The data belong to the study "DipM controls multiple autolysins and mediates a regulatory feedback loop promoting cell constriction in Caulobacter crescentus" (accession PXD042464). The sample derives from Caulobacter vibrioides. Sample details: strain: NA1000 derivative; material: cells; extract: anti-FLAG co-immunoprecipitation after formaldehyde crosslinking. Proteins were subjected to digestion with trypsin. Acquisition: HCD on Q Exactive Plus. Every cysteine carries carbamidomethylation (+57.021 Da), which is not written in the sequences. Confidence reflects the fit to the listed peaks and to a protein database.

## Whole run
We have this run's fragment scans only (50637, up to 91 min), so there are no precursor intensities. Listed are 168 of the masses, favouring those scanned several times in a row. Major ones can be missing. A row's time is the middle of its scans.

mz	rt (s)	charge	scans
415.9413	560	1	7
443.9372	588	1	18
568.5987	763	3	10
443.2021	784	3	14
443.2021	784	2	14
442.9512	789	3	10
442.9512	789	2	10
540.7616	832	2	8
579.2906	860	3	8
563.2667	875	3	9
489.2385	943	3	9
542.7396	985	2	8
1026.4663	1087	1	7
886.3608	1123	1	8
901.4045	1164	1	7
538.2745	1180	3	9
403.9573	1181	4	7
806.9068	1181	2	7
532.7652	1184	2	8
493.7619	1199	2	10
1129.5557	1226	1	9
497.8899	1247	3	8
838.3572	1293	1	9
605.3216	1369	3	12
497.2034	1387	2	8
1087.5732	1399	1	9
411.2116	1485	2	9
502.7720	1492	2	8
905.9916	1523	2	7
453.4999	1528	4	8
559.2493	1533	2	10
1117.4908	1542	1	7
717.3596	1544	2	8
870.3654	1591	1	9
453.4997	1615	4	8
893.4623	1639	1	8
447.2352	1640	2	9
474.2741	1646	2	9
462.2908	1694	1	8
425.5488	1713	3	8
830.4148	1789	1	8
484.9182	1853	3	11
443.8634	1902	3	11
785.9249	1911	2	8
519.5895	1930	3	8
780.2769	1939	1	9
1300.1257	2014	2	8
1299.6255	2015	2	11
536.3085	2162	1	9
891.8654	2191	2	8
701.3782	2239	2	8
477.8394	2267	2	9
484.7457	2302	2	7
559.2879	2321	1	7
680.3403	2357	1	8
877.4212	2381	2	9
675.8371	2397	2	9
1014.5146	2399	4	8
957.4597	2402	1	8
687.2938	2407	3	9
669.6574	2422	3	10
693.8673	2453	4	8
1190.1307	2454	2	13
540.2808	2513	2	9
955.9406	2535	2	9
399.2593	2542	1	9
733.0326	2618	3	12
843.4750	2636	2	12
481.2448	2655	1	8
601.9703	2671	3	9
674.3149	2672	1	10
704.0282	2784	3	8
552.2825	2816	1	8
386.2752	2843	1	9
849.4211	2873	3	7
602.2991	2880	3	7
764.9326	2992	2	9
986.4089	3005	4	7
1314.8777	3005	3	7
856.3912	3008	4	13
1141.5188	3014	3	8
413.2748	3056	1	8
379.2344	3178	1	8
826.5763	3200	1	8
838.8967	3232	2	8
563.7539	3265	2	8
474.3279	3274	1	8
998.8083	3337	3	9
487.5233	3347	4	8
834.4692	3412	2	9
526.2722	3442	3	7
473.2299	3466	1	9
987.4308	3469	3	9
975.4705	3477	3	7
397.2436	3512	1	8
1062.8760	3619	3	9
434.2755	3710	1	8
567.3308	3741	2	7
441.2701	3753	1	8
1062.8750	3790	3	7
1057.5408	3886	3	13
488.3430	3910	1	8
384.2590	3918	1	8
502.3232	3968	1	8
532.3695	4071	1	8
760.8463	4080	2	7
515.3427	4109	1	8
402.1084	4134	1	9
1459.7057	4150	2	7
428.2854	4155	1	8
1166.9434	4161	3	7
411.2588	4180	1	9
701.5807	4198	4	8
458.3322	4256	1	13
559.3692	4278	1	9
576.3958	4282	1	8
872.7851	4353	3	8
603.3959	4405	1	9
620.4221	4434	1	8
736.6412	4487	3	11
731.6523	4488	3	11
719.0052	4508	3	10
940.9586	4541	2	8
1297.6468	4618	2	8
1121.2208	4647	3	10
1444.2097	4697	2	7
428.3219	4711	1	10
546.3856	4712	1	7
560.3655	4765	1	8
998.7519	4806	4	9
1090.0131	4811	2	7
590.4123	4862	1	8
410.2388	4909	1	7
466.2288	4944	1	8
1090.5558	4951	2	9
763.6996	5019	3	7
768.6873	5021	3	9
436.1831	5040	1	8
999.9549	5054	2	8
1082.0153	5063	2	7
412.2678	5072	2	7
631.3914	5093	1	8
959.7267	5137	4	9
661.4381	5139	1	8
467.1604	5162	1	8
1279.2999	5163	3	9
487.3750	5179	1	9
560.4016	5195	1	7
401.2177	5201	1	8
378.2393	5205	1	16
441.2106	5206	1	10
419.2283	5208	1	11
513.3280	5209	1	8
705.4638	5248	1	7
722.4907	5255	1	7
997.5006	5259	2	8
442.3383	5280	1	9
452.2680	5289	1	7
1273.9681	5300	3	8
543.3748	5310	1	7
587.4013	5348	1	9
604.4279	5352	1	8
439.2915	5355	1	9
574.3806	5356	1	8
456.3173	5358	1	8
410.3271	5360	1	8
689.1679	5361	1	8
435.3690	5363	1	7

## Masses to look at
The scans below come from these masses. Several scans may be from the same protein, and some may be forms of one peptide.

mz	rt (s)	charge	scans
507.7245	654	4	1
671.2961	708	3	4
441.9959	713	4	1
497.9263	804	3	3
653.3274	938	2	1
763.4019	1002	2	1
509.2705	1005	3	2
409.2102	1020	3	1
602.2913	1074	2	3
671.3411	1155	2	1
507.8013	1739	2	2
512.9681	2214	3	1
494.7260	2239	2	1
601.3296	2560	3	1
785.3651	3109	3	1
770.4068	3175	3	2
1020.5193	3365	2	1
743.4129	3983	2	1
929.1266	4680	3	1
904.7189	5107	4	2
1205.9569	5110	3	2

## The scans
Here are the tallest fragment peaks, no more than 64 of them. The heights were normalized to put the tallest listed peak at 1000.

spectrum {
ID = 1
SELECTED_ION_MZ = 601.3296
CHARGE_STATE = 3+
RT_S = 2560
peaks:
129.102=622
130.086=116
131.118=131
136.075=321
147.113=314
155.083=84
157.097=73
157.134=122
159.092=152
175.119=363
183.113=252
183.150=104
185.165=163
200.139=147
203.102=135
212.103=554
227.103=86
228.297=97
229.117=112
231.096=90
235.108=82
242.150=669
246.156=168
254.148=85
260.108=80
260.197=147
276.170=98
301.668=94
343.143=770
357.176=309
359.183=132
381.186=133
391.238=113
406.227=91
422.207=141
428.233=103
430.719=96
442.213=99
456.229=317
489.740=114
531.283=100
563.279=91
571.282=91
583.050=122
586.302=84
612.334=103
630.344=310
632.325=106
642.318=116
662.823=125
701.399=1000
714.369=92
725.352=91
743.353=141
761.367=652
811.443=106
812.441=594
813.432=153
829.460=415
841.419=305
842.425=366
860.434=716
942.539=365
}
Peak assignments: 129.10 -> y1-H2O; 130.09 -> y1-NH3; 147.11 -> y1; 203.10 -> a2; 212.10 -> int. PN; 229.12 -> int. EV; 231.10 -> b2; 242.15 -> int. IQ; 260.20 -> y2; 301.67 -> y5++; 343.14 -> int. PNM; 381.19 -> b7++; 391.24 -> y3; 422.21 -> b8-NH3++; 430.72 -> b8++; 442.21 -> int. VPNM; 456.23 -> int. PNML; 632.33 -> b6; 701.40 -> y6; 743.35 -> b7-H2O; 761.37 -> b7; 812.44 -> y7-NH3; 829.46 -> y7; 842.43 -> b8-H2O; 860.43 -> b8; 942.54 -> y8
Proposed peptide: TEKTTAEVIQVPNMLK
P(correct): 0.99
Other contenders: none
Source protein: Hpt domain-containing protein (CCNA_01278, A0A0H3C6Y4)

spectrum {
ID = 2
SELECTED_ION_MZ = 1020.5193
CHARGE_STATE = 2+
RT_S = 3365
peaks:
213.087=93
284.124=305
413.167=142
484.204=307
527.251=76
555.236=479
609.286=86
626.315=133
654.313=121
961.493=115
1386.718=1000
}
Peak assignments: 213.09 -> int. PD; 284.12 -> b3; 413.17 -> int. PDAE; 484.20 -> b5; 555.24 -> b6; 626.32 -> a7; 654.31 -> b7; 961.49 -> y9; 1386.72 -> y13
Proposed peptide: APDAEAVPLNTPADLEAFAK
P(correct): 0.90
Other contenders: none
Source protein: Malonyl CoA-acyl carrier protein transacylase (CCNA_01746, A0A0H3C853)

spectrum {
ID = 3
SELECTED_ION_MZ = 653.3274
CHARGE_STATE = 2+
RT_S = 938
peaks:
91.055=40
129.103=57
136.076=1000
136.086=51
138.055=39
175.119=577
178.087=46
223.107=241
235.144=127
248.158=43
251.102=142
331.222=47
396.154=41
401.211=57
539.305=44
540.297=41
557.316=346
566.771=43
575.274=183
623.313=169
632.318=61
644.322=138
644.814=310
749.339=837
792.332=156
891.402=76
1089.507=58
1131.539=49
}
Peak assignments: 175.12 -> y1; 331.22 -> y2; 539.31 -> y4-H2O; 557.32 -> y4; 566.77 -> y10-NH3++; 575.27 -> y10++; 644.32 -> precursor-H2O++; 644.81 -> precursor-NH3++; 749.34 -> b7; 1131.54 -> b10
Proposed peptide: RGFAAMDPERR
P(correct): 0.90
Other contenders: none
Source protein: General stress protein GsiB (CCNA_01236, A0A0H3C7G4)

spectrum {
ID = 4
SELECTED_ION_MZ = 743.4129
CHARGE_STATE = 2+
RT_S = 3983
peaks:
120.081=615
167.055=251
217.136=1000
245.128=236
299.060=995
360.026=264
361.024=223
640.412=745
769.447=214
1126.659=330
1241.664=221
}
Peak assignments: 120.08 -> immonium F; 217.14 -> a2; 245.13 -> b2; 640.41 -> y6; 769.45 -> y7; 1126.66 -> y10
Proposed peptide: MIDPFLEPGVLVR
P(correct): 0.90
Other contenders: none
Source protein: DUF3553 domain-containing protein (CCNA_03583, A0A0H3CDG9)

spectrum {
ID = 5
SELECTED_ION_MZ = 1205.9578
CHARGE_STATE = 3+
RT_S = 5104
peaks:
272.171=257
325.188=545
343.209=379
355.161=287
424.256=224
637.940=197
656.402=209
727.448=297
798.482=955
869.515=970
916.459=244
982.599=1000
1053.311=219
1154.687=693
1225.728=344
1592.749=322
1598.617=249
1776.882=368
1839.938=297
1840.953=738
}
Peak assignments: 272.17 -> y2; 325.19 -> int. PLN; 343.21 -> y3; 355.16 -> int. PAAD; 424.26 -> int. PLNV; 656.40 -> y6; 727.45 -> y7; 798.48 -> y8; 869.52 -> y9; 982.60 -> y10; 1154.69 -> y12; 1225.73 -> y13; 1776.88 -> b16; 1839.94 -> y19
Proposed peptide: AIPLNVSAPFHCPLMQPAADEMATALAAATIVAPR
P(correct): 0.90
Other contenders: none
Source protein: Malonyl CoA-acyl carrier protein transacylase (CCNA_01746, A0A0H3C853)

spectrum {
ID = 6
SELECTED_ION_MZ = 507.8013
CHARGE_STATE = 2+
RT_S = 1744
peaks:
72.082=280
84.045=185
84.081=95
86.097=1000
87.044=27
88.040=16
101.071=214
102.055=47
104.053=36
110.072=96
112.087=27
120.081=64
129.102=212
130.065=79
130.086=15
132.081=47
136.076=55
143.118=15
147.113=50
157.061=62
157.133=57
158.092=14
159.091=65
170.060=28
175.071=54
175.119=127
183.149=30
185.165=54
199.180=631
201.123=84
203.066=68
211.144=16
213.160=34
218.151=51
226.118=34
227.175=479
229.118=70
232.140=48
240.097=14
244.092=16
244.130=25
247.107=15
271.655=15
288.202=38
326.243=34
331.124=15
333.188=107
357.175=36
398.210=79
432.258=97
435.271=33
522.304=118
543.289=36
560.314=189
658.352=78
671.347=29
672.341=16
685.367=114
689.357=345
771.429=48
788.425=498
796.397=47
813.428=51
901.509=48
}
Peak assignments: 72.08 -> immonium V; 84.05 -> immonium E-H2O; 86.10 -> immonium L/I; 101.07 -> immonium Q; 102.06 -> immonium E; 112.09 -> immonium R-NH3; 158.09 -> y1-NH3; 175.12 -> y1; 185.17 -> int. LV-CO; 199.18 -> a2; 201.12 -> int. VT; 213.16 -> int. LV; 227.18 -> b2; 229.12 -> int. VE; 232.14 -> y2; 271.66 -> y5-H2O++; 326.24 -> b3; 333.19 -> y3; 357.18 -> int. VEQ; 432.26 -> y4; 543.29 -> y5-NH3; 560.31 -> y5; 671.35 -> y6-H2O; 689.36 -> y6; 788.43 -> y7; 901.51 -> y8
Proposed peptide: LLVEQVTGR
P(correct): 0.99
Other contenders: none
Source protein: Malonyl CoA-acyl carrier protein transacylase (CCNA_01746, A0A0H3C853)
Looks chimeric with: SDQYSFIR (2+), giving 203.07 -> b2; 288.20 -> y2; 331.12 -> b3; 435.27 -> y3; 522.30 -> y4; 685.37 -> y5; 813.43 -> y6

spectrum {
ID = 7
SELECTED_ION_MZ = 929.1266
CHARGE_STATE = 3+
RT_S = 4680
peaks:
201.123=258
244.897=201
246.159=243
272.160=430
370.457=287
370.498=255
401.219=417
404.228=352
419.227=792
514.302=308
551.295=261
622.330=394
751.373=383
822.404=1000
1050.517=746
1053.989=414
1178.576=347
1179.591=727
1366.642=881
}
Peak assignments: 201.12 -> b2; 246.16 -> y2; 272.16 -> b3; 401.22 -> b4-H2O; 404.23 -> y4; 419.23 -> b4; 514.30 -> b5-H2O; 551.30 -> y5; 622.33 -> y6; 751.37 -> y7; 822.40 -> y8; 1050.52 -> y10; 1053.99 -> y22++; 1178.58 -> y12; 1366.64 -> y14
Proposed peptide: SIAFIFPGQGSQSVGMGADLAEAFSAAR
P(correct): 0.90
Other contenders: none
Source protein: Malonyl CoA-acyl carrier protein transacylase (CCNA_01746, A0A0H3C853)

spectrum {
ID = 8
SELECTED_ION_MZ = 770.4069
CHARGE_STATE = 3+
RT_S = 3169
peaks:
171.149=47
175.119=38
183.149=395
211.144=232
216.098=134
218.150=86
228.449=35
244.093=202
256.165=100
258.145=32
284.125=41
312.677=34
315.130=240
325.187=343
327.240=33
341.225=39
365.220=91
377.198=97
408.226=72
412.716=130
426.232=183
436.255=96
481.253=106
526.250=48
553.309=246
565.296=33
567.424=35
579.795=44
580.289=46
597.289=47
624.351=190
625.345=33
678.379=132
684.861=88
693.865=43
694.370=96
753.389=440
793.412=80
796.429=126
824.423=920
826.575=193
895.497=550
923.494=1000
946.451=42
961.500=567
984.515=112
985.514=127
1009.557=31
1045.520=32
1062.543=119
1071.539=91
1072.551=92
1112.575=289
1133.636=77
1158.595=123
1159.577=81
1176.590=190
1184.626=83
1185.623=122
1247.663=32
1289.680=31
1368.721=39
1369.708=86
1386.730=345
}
Compared with scan 2, this peptide measures about 269.17 Da heavier. Recurring here: scan 2's y9 and y13. Shifted by that mass: scan 2's b3 to 553.31 (b5 here), b5 to 753.39 (b7 here), b6 to 824.42 (b8 here), b7 to 923.49 (b9 here).
Peak assignments: 183.15 -> int. PL-CO; 211.14 -> int. PL; 216.10 -> int. NT; 218.15 -> y2; 284.13 -> int. APD; 312.68 -> b6++; 325.19 -> int. PLN; 341.23 -> b3; 365.22 -> y3; 377.20 -> b7++; 412.72 -> b8++; 426.23 -> int. PLNT; 436.26 -> y4; 481.25 -> y9++; 526.25 -> int. PADLE; 553.31 -> b5; 565.30 -> y5; 579.80 -> y11-H2O++; 580.29 -> y11-NH3++; 597.29 -> int. PADLEA; 624.35 -> b6; 678.38 -> y6; 684.86 -> y13-H2O++; 693.87 -> y13++; 753.39 -> b7; 793.41 -> y7; 796.43 -> a8; 824.42 -> b8; 895.50 -> a9; 923.49 -> b9; 961.50 -> y9; 1045.52 -> y10-NH3; 1062.54 -> y10; 1133.64 -> b11; 1158.60 -> y11-H2O; 1159.58 -> y11-NH3; 1176.59 -> y11; 1247.66 -> b12; 1289.68 -> y12; 1368.72 -> y13-H2O; 1369.71 -> y13-NH3; 1386.73 -> y13
Proposed peptide: RIAPDAEAVPLNTPADLEAFAK
P(correct): 0.99
Other contenders: none
Source protein: Malonyl CoA-acyl carrier protein transacylase (CCNA_01746, A0A0H3C853)

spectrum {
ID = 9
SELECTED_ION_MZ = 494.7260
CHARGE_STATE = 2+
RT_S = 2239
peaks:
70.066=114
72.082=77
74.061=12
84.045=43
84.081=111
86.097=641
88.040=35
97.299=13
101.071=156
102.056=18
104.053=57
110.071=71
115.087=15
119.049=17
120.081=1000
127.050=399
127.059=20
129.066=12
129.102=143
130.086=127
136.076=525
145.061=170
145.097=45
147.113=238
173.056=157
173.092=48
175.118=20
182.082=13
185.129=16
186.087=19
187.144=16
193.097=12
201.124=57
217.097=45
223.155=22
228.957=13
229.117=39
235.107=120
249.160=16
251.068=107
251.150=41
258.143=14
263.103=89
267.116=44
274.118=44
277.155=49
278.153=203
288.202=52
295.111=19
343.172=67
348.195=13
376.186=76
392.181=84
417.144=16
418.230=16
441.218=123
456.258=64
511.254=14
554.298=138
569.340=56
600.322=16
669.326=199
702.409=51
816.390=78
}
Peak assignments: 84.08 -> immonium K-NH3; 86.10 -> immonium L/I; 88.04 -> immonium D; 104.05 -> immonium M; 120.08 -> immonium F; 129.10 -> y1-H2O; 130.09 -> y1-NH3; 136.08 -> immonium Y; 145.06 -> a2; 147.11 -> y1; 173.06 -> b2; 201.12 -> int. DL-CO; 229.12 -> int. DL; 235.11 -> int. DF-CO; 249.16 -> int. LY-CO; 263.10 -> int. DF; 267.12 -> int. YM-CO; 277.16 -> int. LY; 278.15 -> y2; 295.11 -> int. YM; 376.19 -> int. FDL; 392.18 -> int. DLY; 417.14 -> b4-H2O; 441.22 -> y3; 554.30 -> y4; 669.33 -> y5; 816.39 -> y6
Proposed peptide: GDFDLYMK
P(correct): 0.99
Other contenders: none
Source protein: Microsomal dipeptidase (CCNA_02832, A0A0H3CAT8)

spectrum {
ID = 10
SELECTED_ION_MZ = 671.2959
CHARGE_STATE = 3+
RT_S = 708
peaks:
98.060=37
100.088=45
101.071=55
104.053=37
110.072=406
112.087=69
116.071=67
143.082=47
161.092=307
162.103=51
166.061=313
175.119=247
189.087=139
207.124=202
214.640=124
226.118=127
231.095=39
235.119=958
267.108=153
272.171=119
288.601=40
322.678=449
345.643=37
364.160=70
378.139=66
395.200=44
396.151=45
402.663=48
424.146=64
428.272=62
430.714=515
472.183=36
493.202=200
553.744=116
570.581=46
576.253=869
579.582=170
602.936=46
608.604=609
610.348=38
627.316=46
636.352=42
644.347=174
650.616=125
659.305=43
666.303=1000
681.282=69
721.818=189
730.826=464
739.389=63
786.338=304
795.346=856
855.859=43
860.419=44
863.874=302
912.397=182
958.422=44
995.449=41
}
Peak assignments: 101.07 -> immonium Q; 104.05 -> immonium M; 110.07 -> immonium H; 112.09 -> immonium R-NH3; 161.09 -> a2; 175.12 -> y1; 189.09 -> b2; 207.12 -> int. PH-CO; 214.64 -> y3++; 226.12 -> int. PQ; 235.12 -> int. PH; 267.11 -> int. HE; 272.17 -> y2; 322.68 -> y5++; 364.16 -> int. PHE; 378.14 -> int. HEE-H2O; 396.15 -> int. HEE; 428.27 -> y3; 430.71 -> y7++; 472.18 -> int. PQMD; 493.20 -> int. PHEE; 553.74 -> y9++; 576.25 -> y14+++; 608.60 -> y15+++; 627.32 -> y5-NH3; 644.35 -> y5; 666.30 -> y11++; 681.28 -> b6; 721.82 -> y12-H2O++; 730.83 -> y12++; 786.34 -> y13-H2O++; 795.35 -> y13++; 860.42 -> y7; 863.87 -> y14++; 912.40 -> y15++; 958.42 -> y8-NH3
Proposed peptide: TSPHEEPQMDTDSERPR
P(correct): 0.99
Other contenders: none
Source protein: General stress protein GsiB (CCNA_01236, A0A0H3C7G4)

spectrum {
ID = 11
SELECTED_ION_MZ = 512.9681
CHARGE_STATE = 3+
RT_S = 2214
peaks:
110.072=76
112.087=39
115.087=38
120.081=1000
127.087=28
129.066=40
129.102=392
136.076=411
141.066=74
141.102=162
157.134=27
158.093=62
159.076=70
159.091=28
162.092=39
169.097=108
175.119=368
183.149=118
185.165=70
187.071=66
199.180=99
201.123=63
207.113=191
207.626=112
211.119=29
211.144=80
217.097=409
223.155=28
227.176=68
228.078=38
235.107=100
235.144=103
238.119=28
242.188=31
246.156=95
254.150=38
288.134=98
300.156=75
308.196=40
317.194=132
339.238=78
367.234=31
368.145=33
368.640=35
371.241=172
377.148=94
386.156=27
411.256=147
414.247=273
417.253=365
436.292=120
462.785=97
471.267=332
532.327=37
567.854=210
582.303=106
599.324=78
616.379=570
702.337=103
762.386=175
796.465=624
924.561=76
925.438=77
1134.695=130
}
Peak assignments: 112.09 -> immonium R-NH3; 120.08 -> immonium F; 141.07 -> int. SA-H2O; 141.10 -> int. AP-CO; 158.09 -> y1-NH3; 159.08 -> int. SA; 169.10 -> int. AP; 175.12 -> y1; 183.15 -> int. PL-CO; 207.11 -> a2; 211.14 -> int. PL; 217.10 -> b2-H2O; 235.11 -> b2; 242.19 -> int. LK; 288.13 -> b3-H2O; 308.20 -> int. PPL; 339.24 -> int. PLK; 371.24 -> y3; 411.26 -> y11+++; 436.29 -> int. PPLK; 462.79 -> y8++; 567.85 -> y10++; 616.38 -> y11++; 796.47 -> y7; 924.56 -> y8; 1134.70 -> y10
Proposed peptide: FSAPPLKPSQIPVR
P(correct): 0.99
Other contenders: none
Source protein: Uncharacterized protein (CC_0879, Q9A9T3)

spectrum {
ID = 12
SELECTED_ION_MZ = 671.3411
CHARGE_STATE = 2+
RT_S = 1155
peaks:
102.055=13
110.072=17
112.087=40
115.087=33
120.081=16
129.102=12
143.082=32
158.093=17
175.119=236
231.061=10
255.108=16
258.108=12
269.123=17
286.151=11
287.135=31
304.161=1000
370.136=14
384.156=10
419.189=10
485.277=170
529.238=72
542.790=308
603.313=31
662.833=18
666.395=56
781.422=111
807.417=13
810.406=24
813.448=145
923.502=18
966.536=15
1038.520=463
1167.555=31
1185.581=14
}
Peak assignments: 102.06 -> immonium E; 112.09 -> immonium R-NH3; 115.09 -> a2; 143.08 -> b2; 158.09 -> y1-NH3; 175.12 -> y1; 231.06 -> int. DD; 258.11 -> b3; 286.15 -> y2-H2O; 287.14 -> y2-NH3; 304.16 -> y2; 419.19 -> y3; 485.28 -> y8++; 529.24 -> b5; 542.79 -> y9++; 603.31 -> y5; 662.83 -> precursor-NH3++; 810.41 -> b8; 813.45 -> y7; 923.50 -> b9; 1038.52 -> b10; 1167.56 -> b11
Proposed peptide: AADDRPIALDER
P(correct): 0.99
Other contenders: none
Source protein: Oxidoreductase (CCNA_01178, A0A0H3C6N8)

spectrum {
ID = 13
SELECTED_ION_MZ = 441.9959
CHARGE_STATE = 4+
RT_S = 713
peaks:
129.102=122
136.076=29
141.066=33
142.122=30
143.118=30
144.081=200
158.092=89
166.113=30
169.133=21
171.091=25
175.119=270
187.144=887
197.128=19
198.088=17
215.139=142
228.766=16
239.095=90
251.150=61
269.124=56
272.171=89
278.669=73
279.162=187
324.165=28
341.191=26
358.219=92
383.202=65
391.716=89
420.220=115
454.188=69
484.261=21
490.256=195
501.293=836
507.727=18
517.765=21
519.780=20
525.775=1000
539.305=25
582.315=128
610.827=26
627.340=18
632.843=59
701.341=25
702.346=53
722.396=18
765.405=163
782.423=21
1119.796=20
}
Peak assignments: 158.09 -> y1-NH3; 175.12 -> y1; 187.14 -> a2; 197.13 -> b2-H2O; 215.14 -> b2; 279.16 -> y7+++; 525.78 -> y10++; 582.32 -> y11++; 610.83 -> y12++
Proposed peptide: TISAATGLSAGRGGFRSR
P(correct): 0.65
Other contenders: none
Source protein: Uncharacterized protein (CC_0879, Q9A9T3), if the peptide is right

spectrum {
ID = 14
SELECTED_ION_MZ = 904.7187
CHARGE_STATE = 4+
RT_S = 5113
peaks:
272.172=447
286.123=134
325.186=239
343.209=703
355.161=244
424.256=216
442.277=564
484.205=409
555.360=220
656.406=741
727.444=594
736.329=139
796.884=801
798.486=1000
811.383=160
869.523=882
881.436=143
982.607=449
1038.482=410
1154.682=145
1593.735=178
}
Same neutral mass as scan 5, at another charge and at about the same time. The peaks in common include that scan's y2, y3, y6, y7, y8, y9, y10 and y12.
Peak assignments: 272.17 -> y2; 325.19 -> int. PLN; 343.21 -> y3; 355.16 -> int. PAAD; 424.26 -> int. PLNV; 442.28 -> y4; 484.21 -> int. PAADE; 555.36 -> y5; 656.41 -> y6; 727.44 -> y7; 798.49 -> y8; 869.52 -> y9; 982.61 -> y10; 1154.68 -> y12
Proposed peptide: AIPLNVSAPFHCPLMQPAADEMATALAAATIVAPR
P(correct): 0.90
Other contenders: none
Source protein: Malonyl CoA-acyl carrier protein transacylase (CCNA_01746, A0A0H3C853)

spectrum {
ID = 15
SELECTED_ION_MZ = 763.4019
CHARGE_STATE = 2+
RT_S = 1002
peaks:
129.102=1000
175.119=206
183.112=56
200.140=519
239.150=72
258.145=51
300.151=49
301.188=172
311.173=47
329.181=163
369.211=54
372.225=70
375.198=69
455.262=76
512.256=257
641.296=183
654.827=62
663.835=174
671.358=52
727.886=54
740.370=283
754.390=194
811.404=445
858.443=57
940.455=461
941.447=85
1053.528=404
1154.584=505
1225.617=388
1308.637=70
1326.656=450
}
Peak assignments: 175.12 -> y1; 183.11 -> b2-NH3; 200.14 -> b2; 301.19 -> b3; 372.23 -> b4; 375.20 -> y3; 455.26 -> b5-H2O; 512.26 -> y4; 641.30 -> y5; 654.83 -> y12-H2O++; 663.84 -> y12++; 727.89 -> y13++; 740.37 -> y6; 754.39 -> precursor-H2O++; 811.40 -> y7; 940.46 -> y8; 1053.53 -> y9; 1154.58 -> y10; 1225.62 -> y11; 1308.64 -> y12-H2O; 1326.66 -> y12
Proposed peptide: AKTATLEAVEHAER
P(correct): 0.99
Other contenders: none
Source protein: DUF883 domain-containing protein (CCNA_03674, A0A0H3CC69)

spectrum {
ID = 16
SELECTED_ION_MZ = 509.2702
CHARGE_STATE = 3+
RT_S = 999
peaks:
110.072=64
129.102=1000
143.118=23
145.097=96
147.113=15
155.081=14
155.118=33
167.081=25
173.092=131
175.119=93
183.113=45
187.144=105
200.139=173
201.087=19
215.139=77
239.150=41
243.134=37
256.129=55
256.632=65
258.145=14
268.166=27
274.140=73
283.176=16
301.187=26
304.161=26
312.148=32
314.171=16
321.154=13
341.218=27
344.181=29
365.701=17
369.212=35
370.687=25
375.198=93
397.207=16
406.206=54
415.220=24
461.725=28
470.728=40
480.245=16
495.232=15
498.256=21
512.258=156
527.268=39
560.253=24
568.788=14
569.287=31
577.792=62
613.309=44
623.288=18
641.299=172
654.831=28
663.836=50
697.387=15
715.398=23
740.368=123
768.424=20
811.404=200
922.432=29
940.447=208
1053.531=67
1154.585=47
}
Same neutral mass as scan 15, at another charge and at about the same time. Shared peaks include that scan's y4, y5, y6, y7, y8, y9, y10 and y12++.
Peak assignments: 110.07 -> immonium H; 145.10 -> int. TA-CO; 155.08 -> int. TA-H2O; 173.09 -> int. TA; 175.12 -> y1; 183.11 -> b2-NH3; 187.14 -> int. TL-CO; 200.14 -> b2; 201.09 -> int. EA; 215.14 -> int. TL; 243.13 -> int. LE; 256.13 -> int. TAT-H2O; 256.63 -> y4++; 274.14 -> int. TAT; 283.18 -> b3-H2O; 301.19 -> b3; 304.16 -> y2; 312.15 -> y5-H2O++; 314.17 -> int. LEA; 321.15 -> y5++; 344.18 -> int. TLE; 370.69 -> y6++; 375.20 -> y3; 406.21 -> y7++; 415.22 -> int. ATLE; 461.73 -> y8-H2O++; 470.73 -> y8++; 495.23 -> y4-NH3; 512.26 -> y4; 527.27 -> y9++; 568.79 -> y10-H2O++; 577.79 -> y10++; 613.31 -> y11++; 623.29 -> y5-H2O; 641.30 -> y5; 654.83 -> y12-H2O++; 663.84 -> y12++; 697.39 -> b7-H2O; 715.40 -> b7; 740.37 -> y6; 768.42 -> b8-H2O; 811.40 -> y7; 922.43 -> y8-H2O; 940.45 -> y8; 1053.53 -> y9; 1154.59 -> y10
Proposed peptide: AKTATLEAVEHAER
P(correct): 0.99
Other contenders: none
Source protein: DUF883 domain-containing protein (CCNA_03674, A0A0H3CC69)

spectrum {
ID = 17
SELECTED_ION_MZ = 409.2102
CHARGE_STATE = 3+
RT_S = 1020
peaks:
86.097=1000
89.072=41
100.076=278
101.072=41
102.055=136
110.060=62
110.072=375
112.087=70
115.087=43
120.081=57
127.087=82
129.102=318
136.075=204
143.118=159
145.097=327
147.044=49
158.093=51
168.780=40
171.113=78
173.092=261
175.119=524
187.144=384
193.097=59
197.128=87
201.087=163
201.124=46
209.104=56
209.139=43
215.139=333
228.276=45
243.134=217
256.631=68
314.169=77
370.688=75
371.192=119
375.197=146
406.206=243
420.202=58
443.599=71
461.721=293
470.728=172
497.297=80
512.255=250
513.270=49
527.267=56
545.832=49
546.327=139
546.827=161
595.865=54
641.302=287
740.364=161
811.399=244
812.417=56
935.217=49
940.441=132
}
Relative to scan 16, the neutral mass is about 300.18 Da lighter. Recurring here: scan 16's y5, y6, y6++, y7, y7++, y8, y8++ and y9++.
Peak assignments: 86.10 -> immonium L/I; 102.06 -> immonium E; 110.07 -> immonium H; 112.09 -> immonium R-NH3; 143.12 -> int. AV-CO; 145.10 -> a2; 158.09 -> y1-NH3; 171.11 -> int. AV; 173.09 -> b2; 175.12 -> y1; 187.14 -> int. TL-CO; 197.13 -> int. TL-H2O; 201.09 -> int. EA; 209.10 -> int. HA; 215.14 -> int. TL; 243.13 -> int. LE; 256.63 -> y4++; 314.17 -> int. LEA; 370.69 -> y6++; 375.20 -> y3; 406.21 -> y7++; 461.72 -> y8-H2O++; 470.73 -> y8++; 512.26 -> y4; 527.27 -> y9++; 641.30 -> y5; 740.36 -> y6; 811.40 -> y7; 940.44 -> y8
Proposed peptide: ATLEAVEHAER
P(correct): 0.99
Other contenders: none
Source protein: DUF883 domain-containing protein (CCNA_03674, A0A0H3CC69)

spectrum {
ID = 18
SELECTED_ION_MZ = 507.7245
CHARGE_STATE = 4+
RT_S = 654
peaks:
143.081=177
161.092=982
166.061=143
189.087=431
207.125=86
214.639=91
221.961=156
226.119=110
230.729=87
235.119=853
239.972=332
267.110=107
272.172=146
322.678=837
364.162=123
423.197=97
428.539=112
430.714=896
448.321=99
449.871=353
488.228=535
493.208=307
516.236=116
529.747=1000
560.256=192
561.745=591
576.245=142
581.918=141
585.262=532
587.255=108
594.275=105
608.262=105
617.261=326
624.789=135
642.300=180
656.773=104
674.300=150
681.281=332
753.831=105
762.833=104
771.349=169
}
Compared with scan 10, this peptide measures about 16.00 Da heavier. Recurring here: scan 10's b2, b6, y2, y3++, y5++ and y7++. Shifted by that mass, divided by the ion's charge: that scan's y9++ to 561.75, y11++ to 674.30.
Peak assignments: 161.09 -> a2; 189.09 -> b2; 207.13 -> int. PH-CO; 214.64 -> y3++; 226.12 -> int. PQ; 235.12 -> int. PH; 267.11 -> int. HE; 272.17 -> y2; 322.68 -> y5++; 364.16 -> int. PHE; 423.20 -> b4; 430.71 -> y7++; 449.87 -> y11+++; 488.23 -> y8++; 529.75 -> y9-CH4SO++; 561.75 -> y9++; 617.26 -> y10-NH3++; 642.30 -> y11-CH4SO++; 674.30 -> y11++; 681.28 -> b6
Proposed peptide: TSPHEEPQM[Oxidation]DTDSERPR
P(correct): 0.99
Other contenders: none
Source protein: General stress protein GsiB (CCNA_01236, A0A0H3C7G4)

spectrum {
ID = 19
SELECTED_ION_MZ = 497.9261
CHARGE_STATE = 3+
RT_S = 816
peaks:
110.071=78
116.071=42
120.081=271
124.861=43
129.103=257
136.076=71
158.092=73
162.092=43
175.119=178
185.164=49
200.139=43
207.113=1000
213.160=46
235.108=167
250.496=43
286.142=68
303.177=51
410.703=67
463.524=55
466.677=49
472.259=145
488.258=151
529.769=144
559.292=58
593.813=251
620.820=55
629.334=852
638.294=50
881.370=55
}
Peak assignments: 120.08 -> immonium F; 158.09 -> y1-NH3; 175.12 -> y1; 200.14 -> int. AK; 207.11 -> a2; 235.11 -> b2; 303.18 -> y3; 410.70 -> b7++; 472.26 -> y9++; 488.26 -> y5; 529.77 -> y10++; 559.29 -> y6; 593.81 -> y11++; 620.82 -> y12-NH3++; 629.33 -> y12++
Proposed peptide: SFAKDRDLAANAGR
P(correct): 0.99
Other contenders: none
Source protein: General stress protein GsiB (CCNA_01236, A0A0H3C7G4)

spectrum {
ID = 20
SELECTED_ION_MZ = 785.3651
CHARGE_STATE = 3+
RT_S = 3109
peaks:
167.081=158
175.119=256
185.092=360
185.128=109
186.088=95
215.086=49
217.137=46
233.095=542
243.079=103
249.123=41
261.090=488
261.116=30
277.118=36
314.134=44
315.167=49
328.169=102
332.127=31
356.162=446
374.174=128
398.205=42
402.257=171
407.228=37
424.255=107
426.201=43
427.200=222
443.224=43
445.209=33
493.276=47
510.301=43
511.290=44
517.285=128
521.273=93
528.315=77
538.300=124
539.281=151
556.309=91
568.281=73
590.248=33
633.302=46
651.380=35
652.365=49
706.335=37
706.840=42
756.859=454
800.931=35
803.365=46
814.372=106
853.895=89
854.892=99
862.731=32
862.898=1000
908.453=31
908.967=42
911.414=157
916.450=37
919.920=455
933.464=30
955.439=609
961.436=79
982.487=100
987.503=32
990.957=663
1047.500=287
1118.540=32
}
Peak assignments: 175.12 -> y1; 185.13 -> int. LA; 186.09 -> int. AN; 233.10 -> a2; 243.08 -> b2-H2O; 249.12 -> int. TF; 261.09 -> b2; 277.12 -> int. FE; 314.13 -> int. PDT; 332.13 -> int. EMA; 356.16 -> b3-H2O; 374.17 -> b3; 402.26 -> y3; 427.20 -> b4-H2O; 445.21 -> b4; 517.29 -> y4; 568.28 -> y10++; 590.25 -> int. PDTFE; 706.34 -> y12++; 706.84 -> y12++ isotope; 756.86 -> y13++; 803.37 -> y7-NH3; 814.37 -> y14++; 853.90 -> y15-H2O++; 862.90 -> y15++; 911.41 -> y16-NH3++; 916.45 -> y8-NH3; 919.92 -> y16++; 955.44 -> y17++; 990.96 -> y18++; 1047.50 -> y19++
Proposed peptide: EMLAANPDTFEMALTSDDARR
P(correct): 0.99
Other contenders: none
Source protein: Microsomal dipeptidase (CCNA_02832, A0A0H3CAT8)

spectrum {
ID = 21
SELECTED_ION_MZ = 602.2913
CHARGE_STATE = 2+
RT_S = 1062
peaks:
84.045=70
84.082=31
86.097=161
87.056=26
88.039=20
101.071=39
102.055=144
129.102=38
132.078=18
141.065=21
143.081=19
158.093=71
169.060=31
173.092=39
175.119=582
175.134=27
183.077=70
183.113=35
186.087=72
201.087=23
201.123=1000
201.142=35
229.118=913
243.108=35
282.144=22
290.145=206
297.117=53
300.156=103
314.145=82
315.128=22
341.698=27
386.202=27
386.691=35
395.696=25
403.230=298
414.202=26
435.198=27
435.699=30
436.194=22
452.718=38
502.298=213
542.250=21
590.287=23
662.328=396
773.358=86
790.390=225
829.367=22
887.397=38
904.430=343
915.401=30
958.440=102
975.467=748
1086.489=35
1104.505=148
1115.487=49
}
Peak assignments: 84.05 -> immonium E-H2O; 86.10 -> immonium L/I; 87.06 -> immonium N; 88.04 -> immonium D; 101.07 -> immonium Q; 102.06 -> immonium E; 158.09 -> y1-NH3; 173.09 -> int. EA-CO; 175.12 -> y1; 183.08 -> int. EA-H2O; 186.09 -> int. AN; 201.09 -> int. EA; 201.12 -> a2; 229.12 -> b2; 243.11 -> int. NQ; 282.14 -> b3-H2O; 290.15 -> y2; 297.12 -> int. EAN-H2O; 300.16 -> b3; 314.15 -> int. ANQ; 315.13 -> int. EAN; 386.20 -> y3-NH3; 386.69 -> y6-H2O++; 395.70 -> y6++; 403.23 -> y3; 414.20 -> b4; 452.72 -> y7++; 502.30 -> y4; 542.25 -> b5; 662.33 -> y5; 773.36 -> y6-NH3; 790.39 -> y6; 887.40 -> y7-NH3; 904.43 -> y7; 958.44 -> y8-NH3; 975.47 -> y8; 1086.49 -> y9-H2O; 1104.51 -> y9
Proposed peptide: VEANQCVLDR
P(correct): 0.99
Other contenders: none
Source protein: Lysozyme inhibitor LprI-like N-terminal domain-containing protein (CCNA_03086, A0A0H3CCB9)

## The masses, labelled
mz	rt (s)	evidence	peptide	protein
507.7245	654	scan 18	TSPHEEPQM[Oxidation]DTDSERPR	General stress protein GsiB (A0A0H3C7G4)
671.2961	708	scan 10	TSPHEEPQMDTDSERPR	General stress protein GsiB (A0A0H3C7G4)
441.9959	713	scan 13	TISAATGLSAGRGGFRSR (uncertain)	Uncharacterized protein (Q9A9T3), if the peptide is right
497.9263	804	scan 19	SFAKDRDLAANAGR	General stress protein GsiB (A0A0H3C7G4)
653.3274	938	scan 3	RGFAAMDPERR	General stress protein GsiB (A0A0H3C7G4)
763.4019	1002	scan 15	AKTATLEAVEHAER	DUF883 domain-containing protein (A0A0H3CC69)
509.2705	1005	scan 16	AKTATLEAVEHAER	DUF883 domain-containing protein (A0A0H3CC69)
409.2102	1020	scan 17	ATLEAVEHAER	DUF883 domain-containing protein (A0A0H3CC69)
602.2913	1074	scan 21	VEANQCVLDR	Lysozyme inhibitor LprI-like N-terminal domain-containing protein (A0A0H3CCB9)
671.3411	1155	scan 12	AADDRPIALDER	Oxidoreductase (A0A0H3C6N8)
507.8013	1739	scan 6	LLVEQVTGR	Malonyl CoA-acyl carrier protein transacylase (A0A0H3C853)
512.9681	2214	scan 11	FSAPPLKPSQIPVR	Uncharacterized protein (Q9A9T3)
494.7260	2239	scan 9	GDFDLYMK	Microsomal dipeptidase (A0A0H3CAT8)
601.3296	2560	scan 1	TEKTTAEVIQVPNMLK	Hpt domain-containing protein (A0A0H3C6Y4)
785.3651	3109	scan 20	EMLAANPDTFEMALTSDDARR	Microsomal dipeptidase (A0A0H3CAT8)
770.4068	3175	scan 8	RIAPDAEAVPLNTPADLEAFAK	Malonyl CoA-acyl carrier protein transacylase (A0A0H3C853)
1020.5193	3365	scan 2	APDAEAVPLNTPADLEAFAK	Malonyl CoA-acyl carrier protein transacylase (A0A0H3C853)
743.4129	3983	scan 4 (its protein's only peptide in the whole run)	MIDPFLEPGVLVR	DUF3553 domain-containing protein (A0A0H3CDG9) (rests on one peptide)
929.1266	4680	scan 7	SIAFIFPGQGSQSVGMGADLAEAFSAAR	Malonyl CoA-acyl carrier protein transacylase (A0A0H3C853)
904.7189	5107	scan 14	AIPLNVSAPFHCPLMQPAADEMATALAAATIVAPR	Malonyl CoA-acyl carrier protein transacylase (A0A0H3C853)
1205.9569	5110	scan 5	AIPLNVSAPFHCPLMQPAADEMATALAAATIVAPR	Malonyl CoA-acyl carrier protein transacylase (A0A0H3C853)

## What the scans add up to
- Scans 2, 5, 6, 7, 8 and 14: 5 peptides of Malonyl CoA-acyl carrier protein transacylase (CCNA_01746, A0A0H3C853). These scans cover residues 2-29, 194-228, 249-257 and 291-312 of its 314 residues.
- Scans 3, 10, 18 and 19: 3 peptides of General stress protein GsiB (CCNA_01236, A0A0H3C7G4). These scans cover residues 2-18, 21-31 and 48-61 of its 77 residues.
- Scans 9 and 20: 2 peptides of Microsomal dipeptidase (CCNA_02832, A0A0H3CAT8). These scans cover residues 130-150 and 339-346 of its 422 residues.
- Scans 15, 16 and 17: 2 peptides of DUF883 domain-containing protein (CCNA_03674, A0A0H3CC69). These scans cover residues 14-27 of its 114 residues.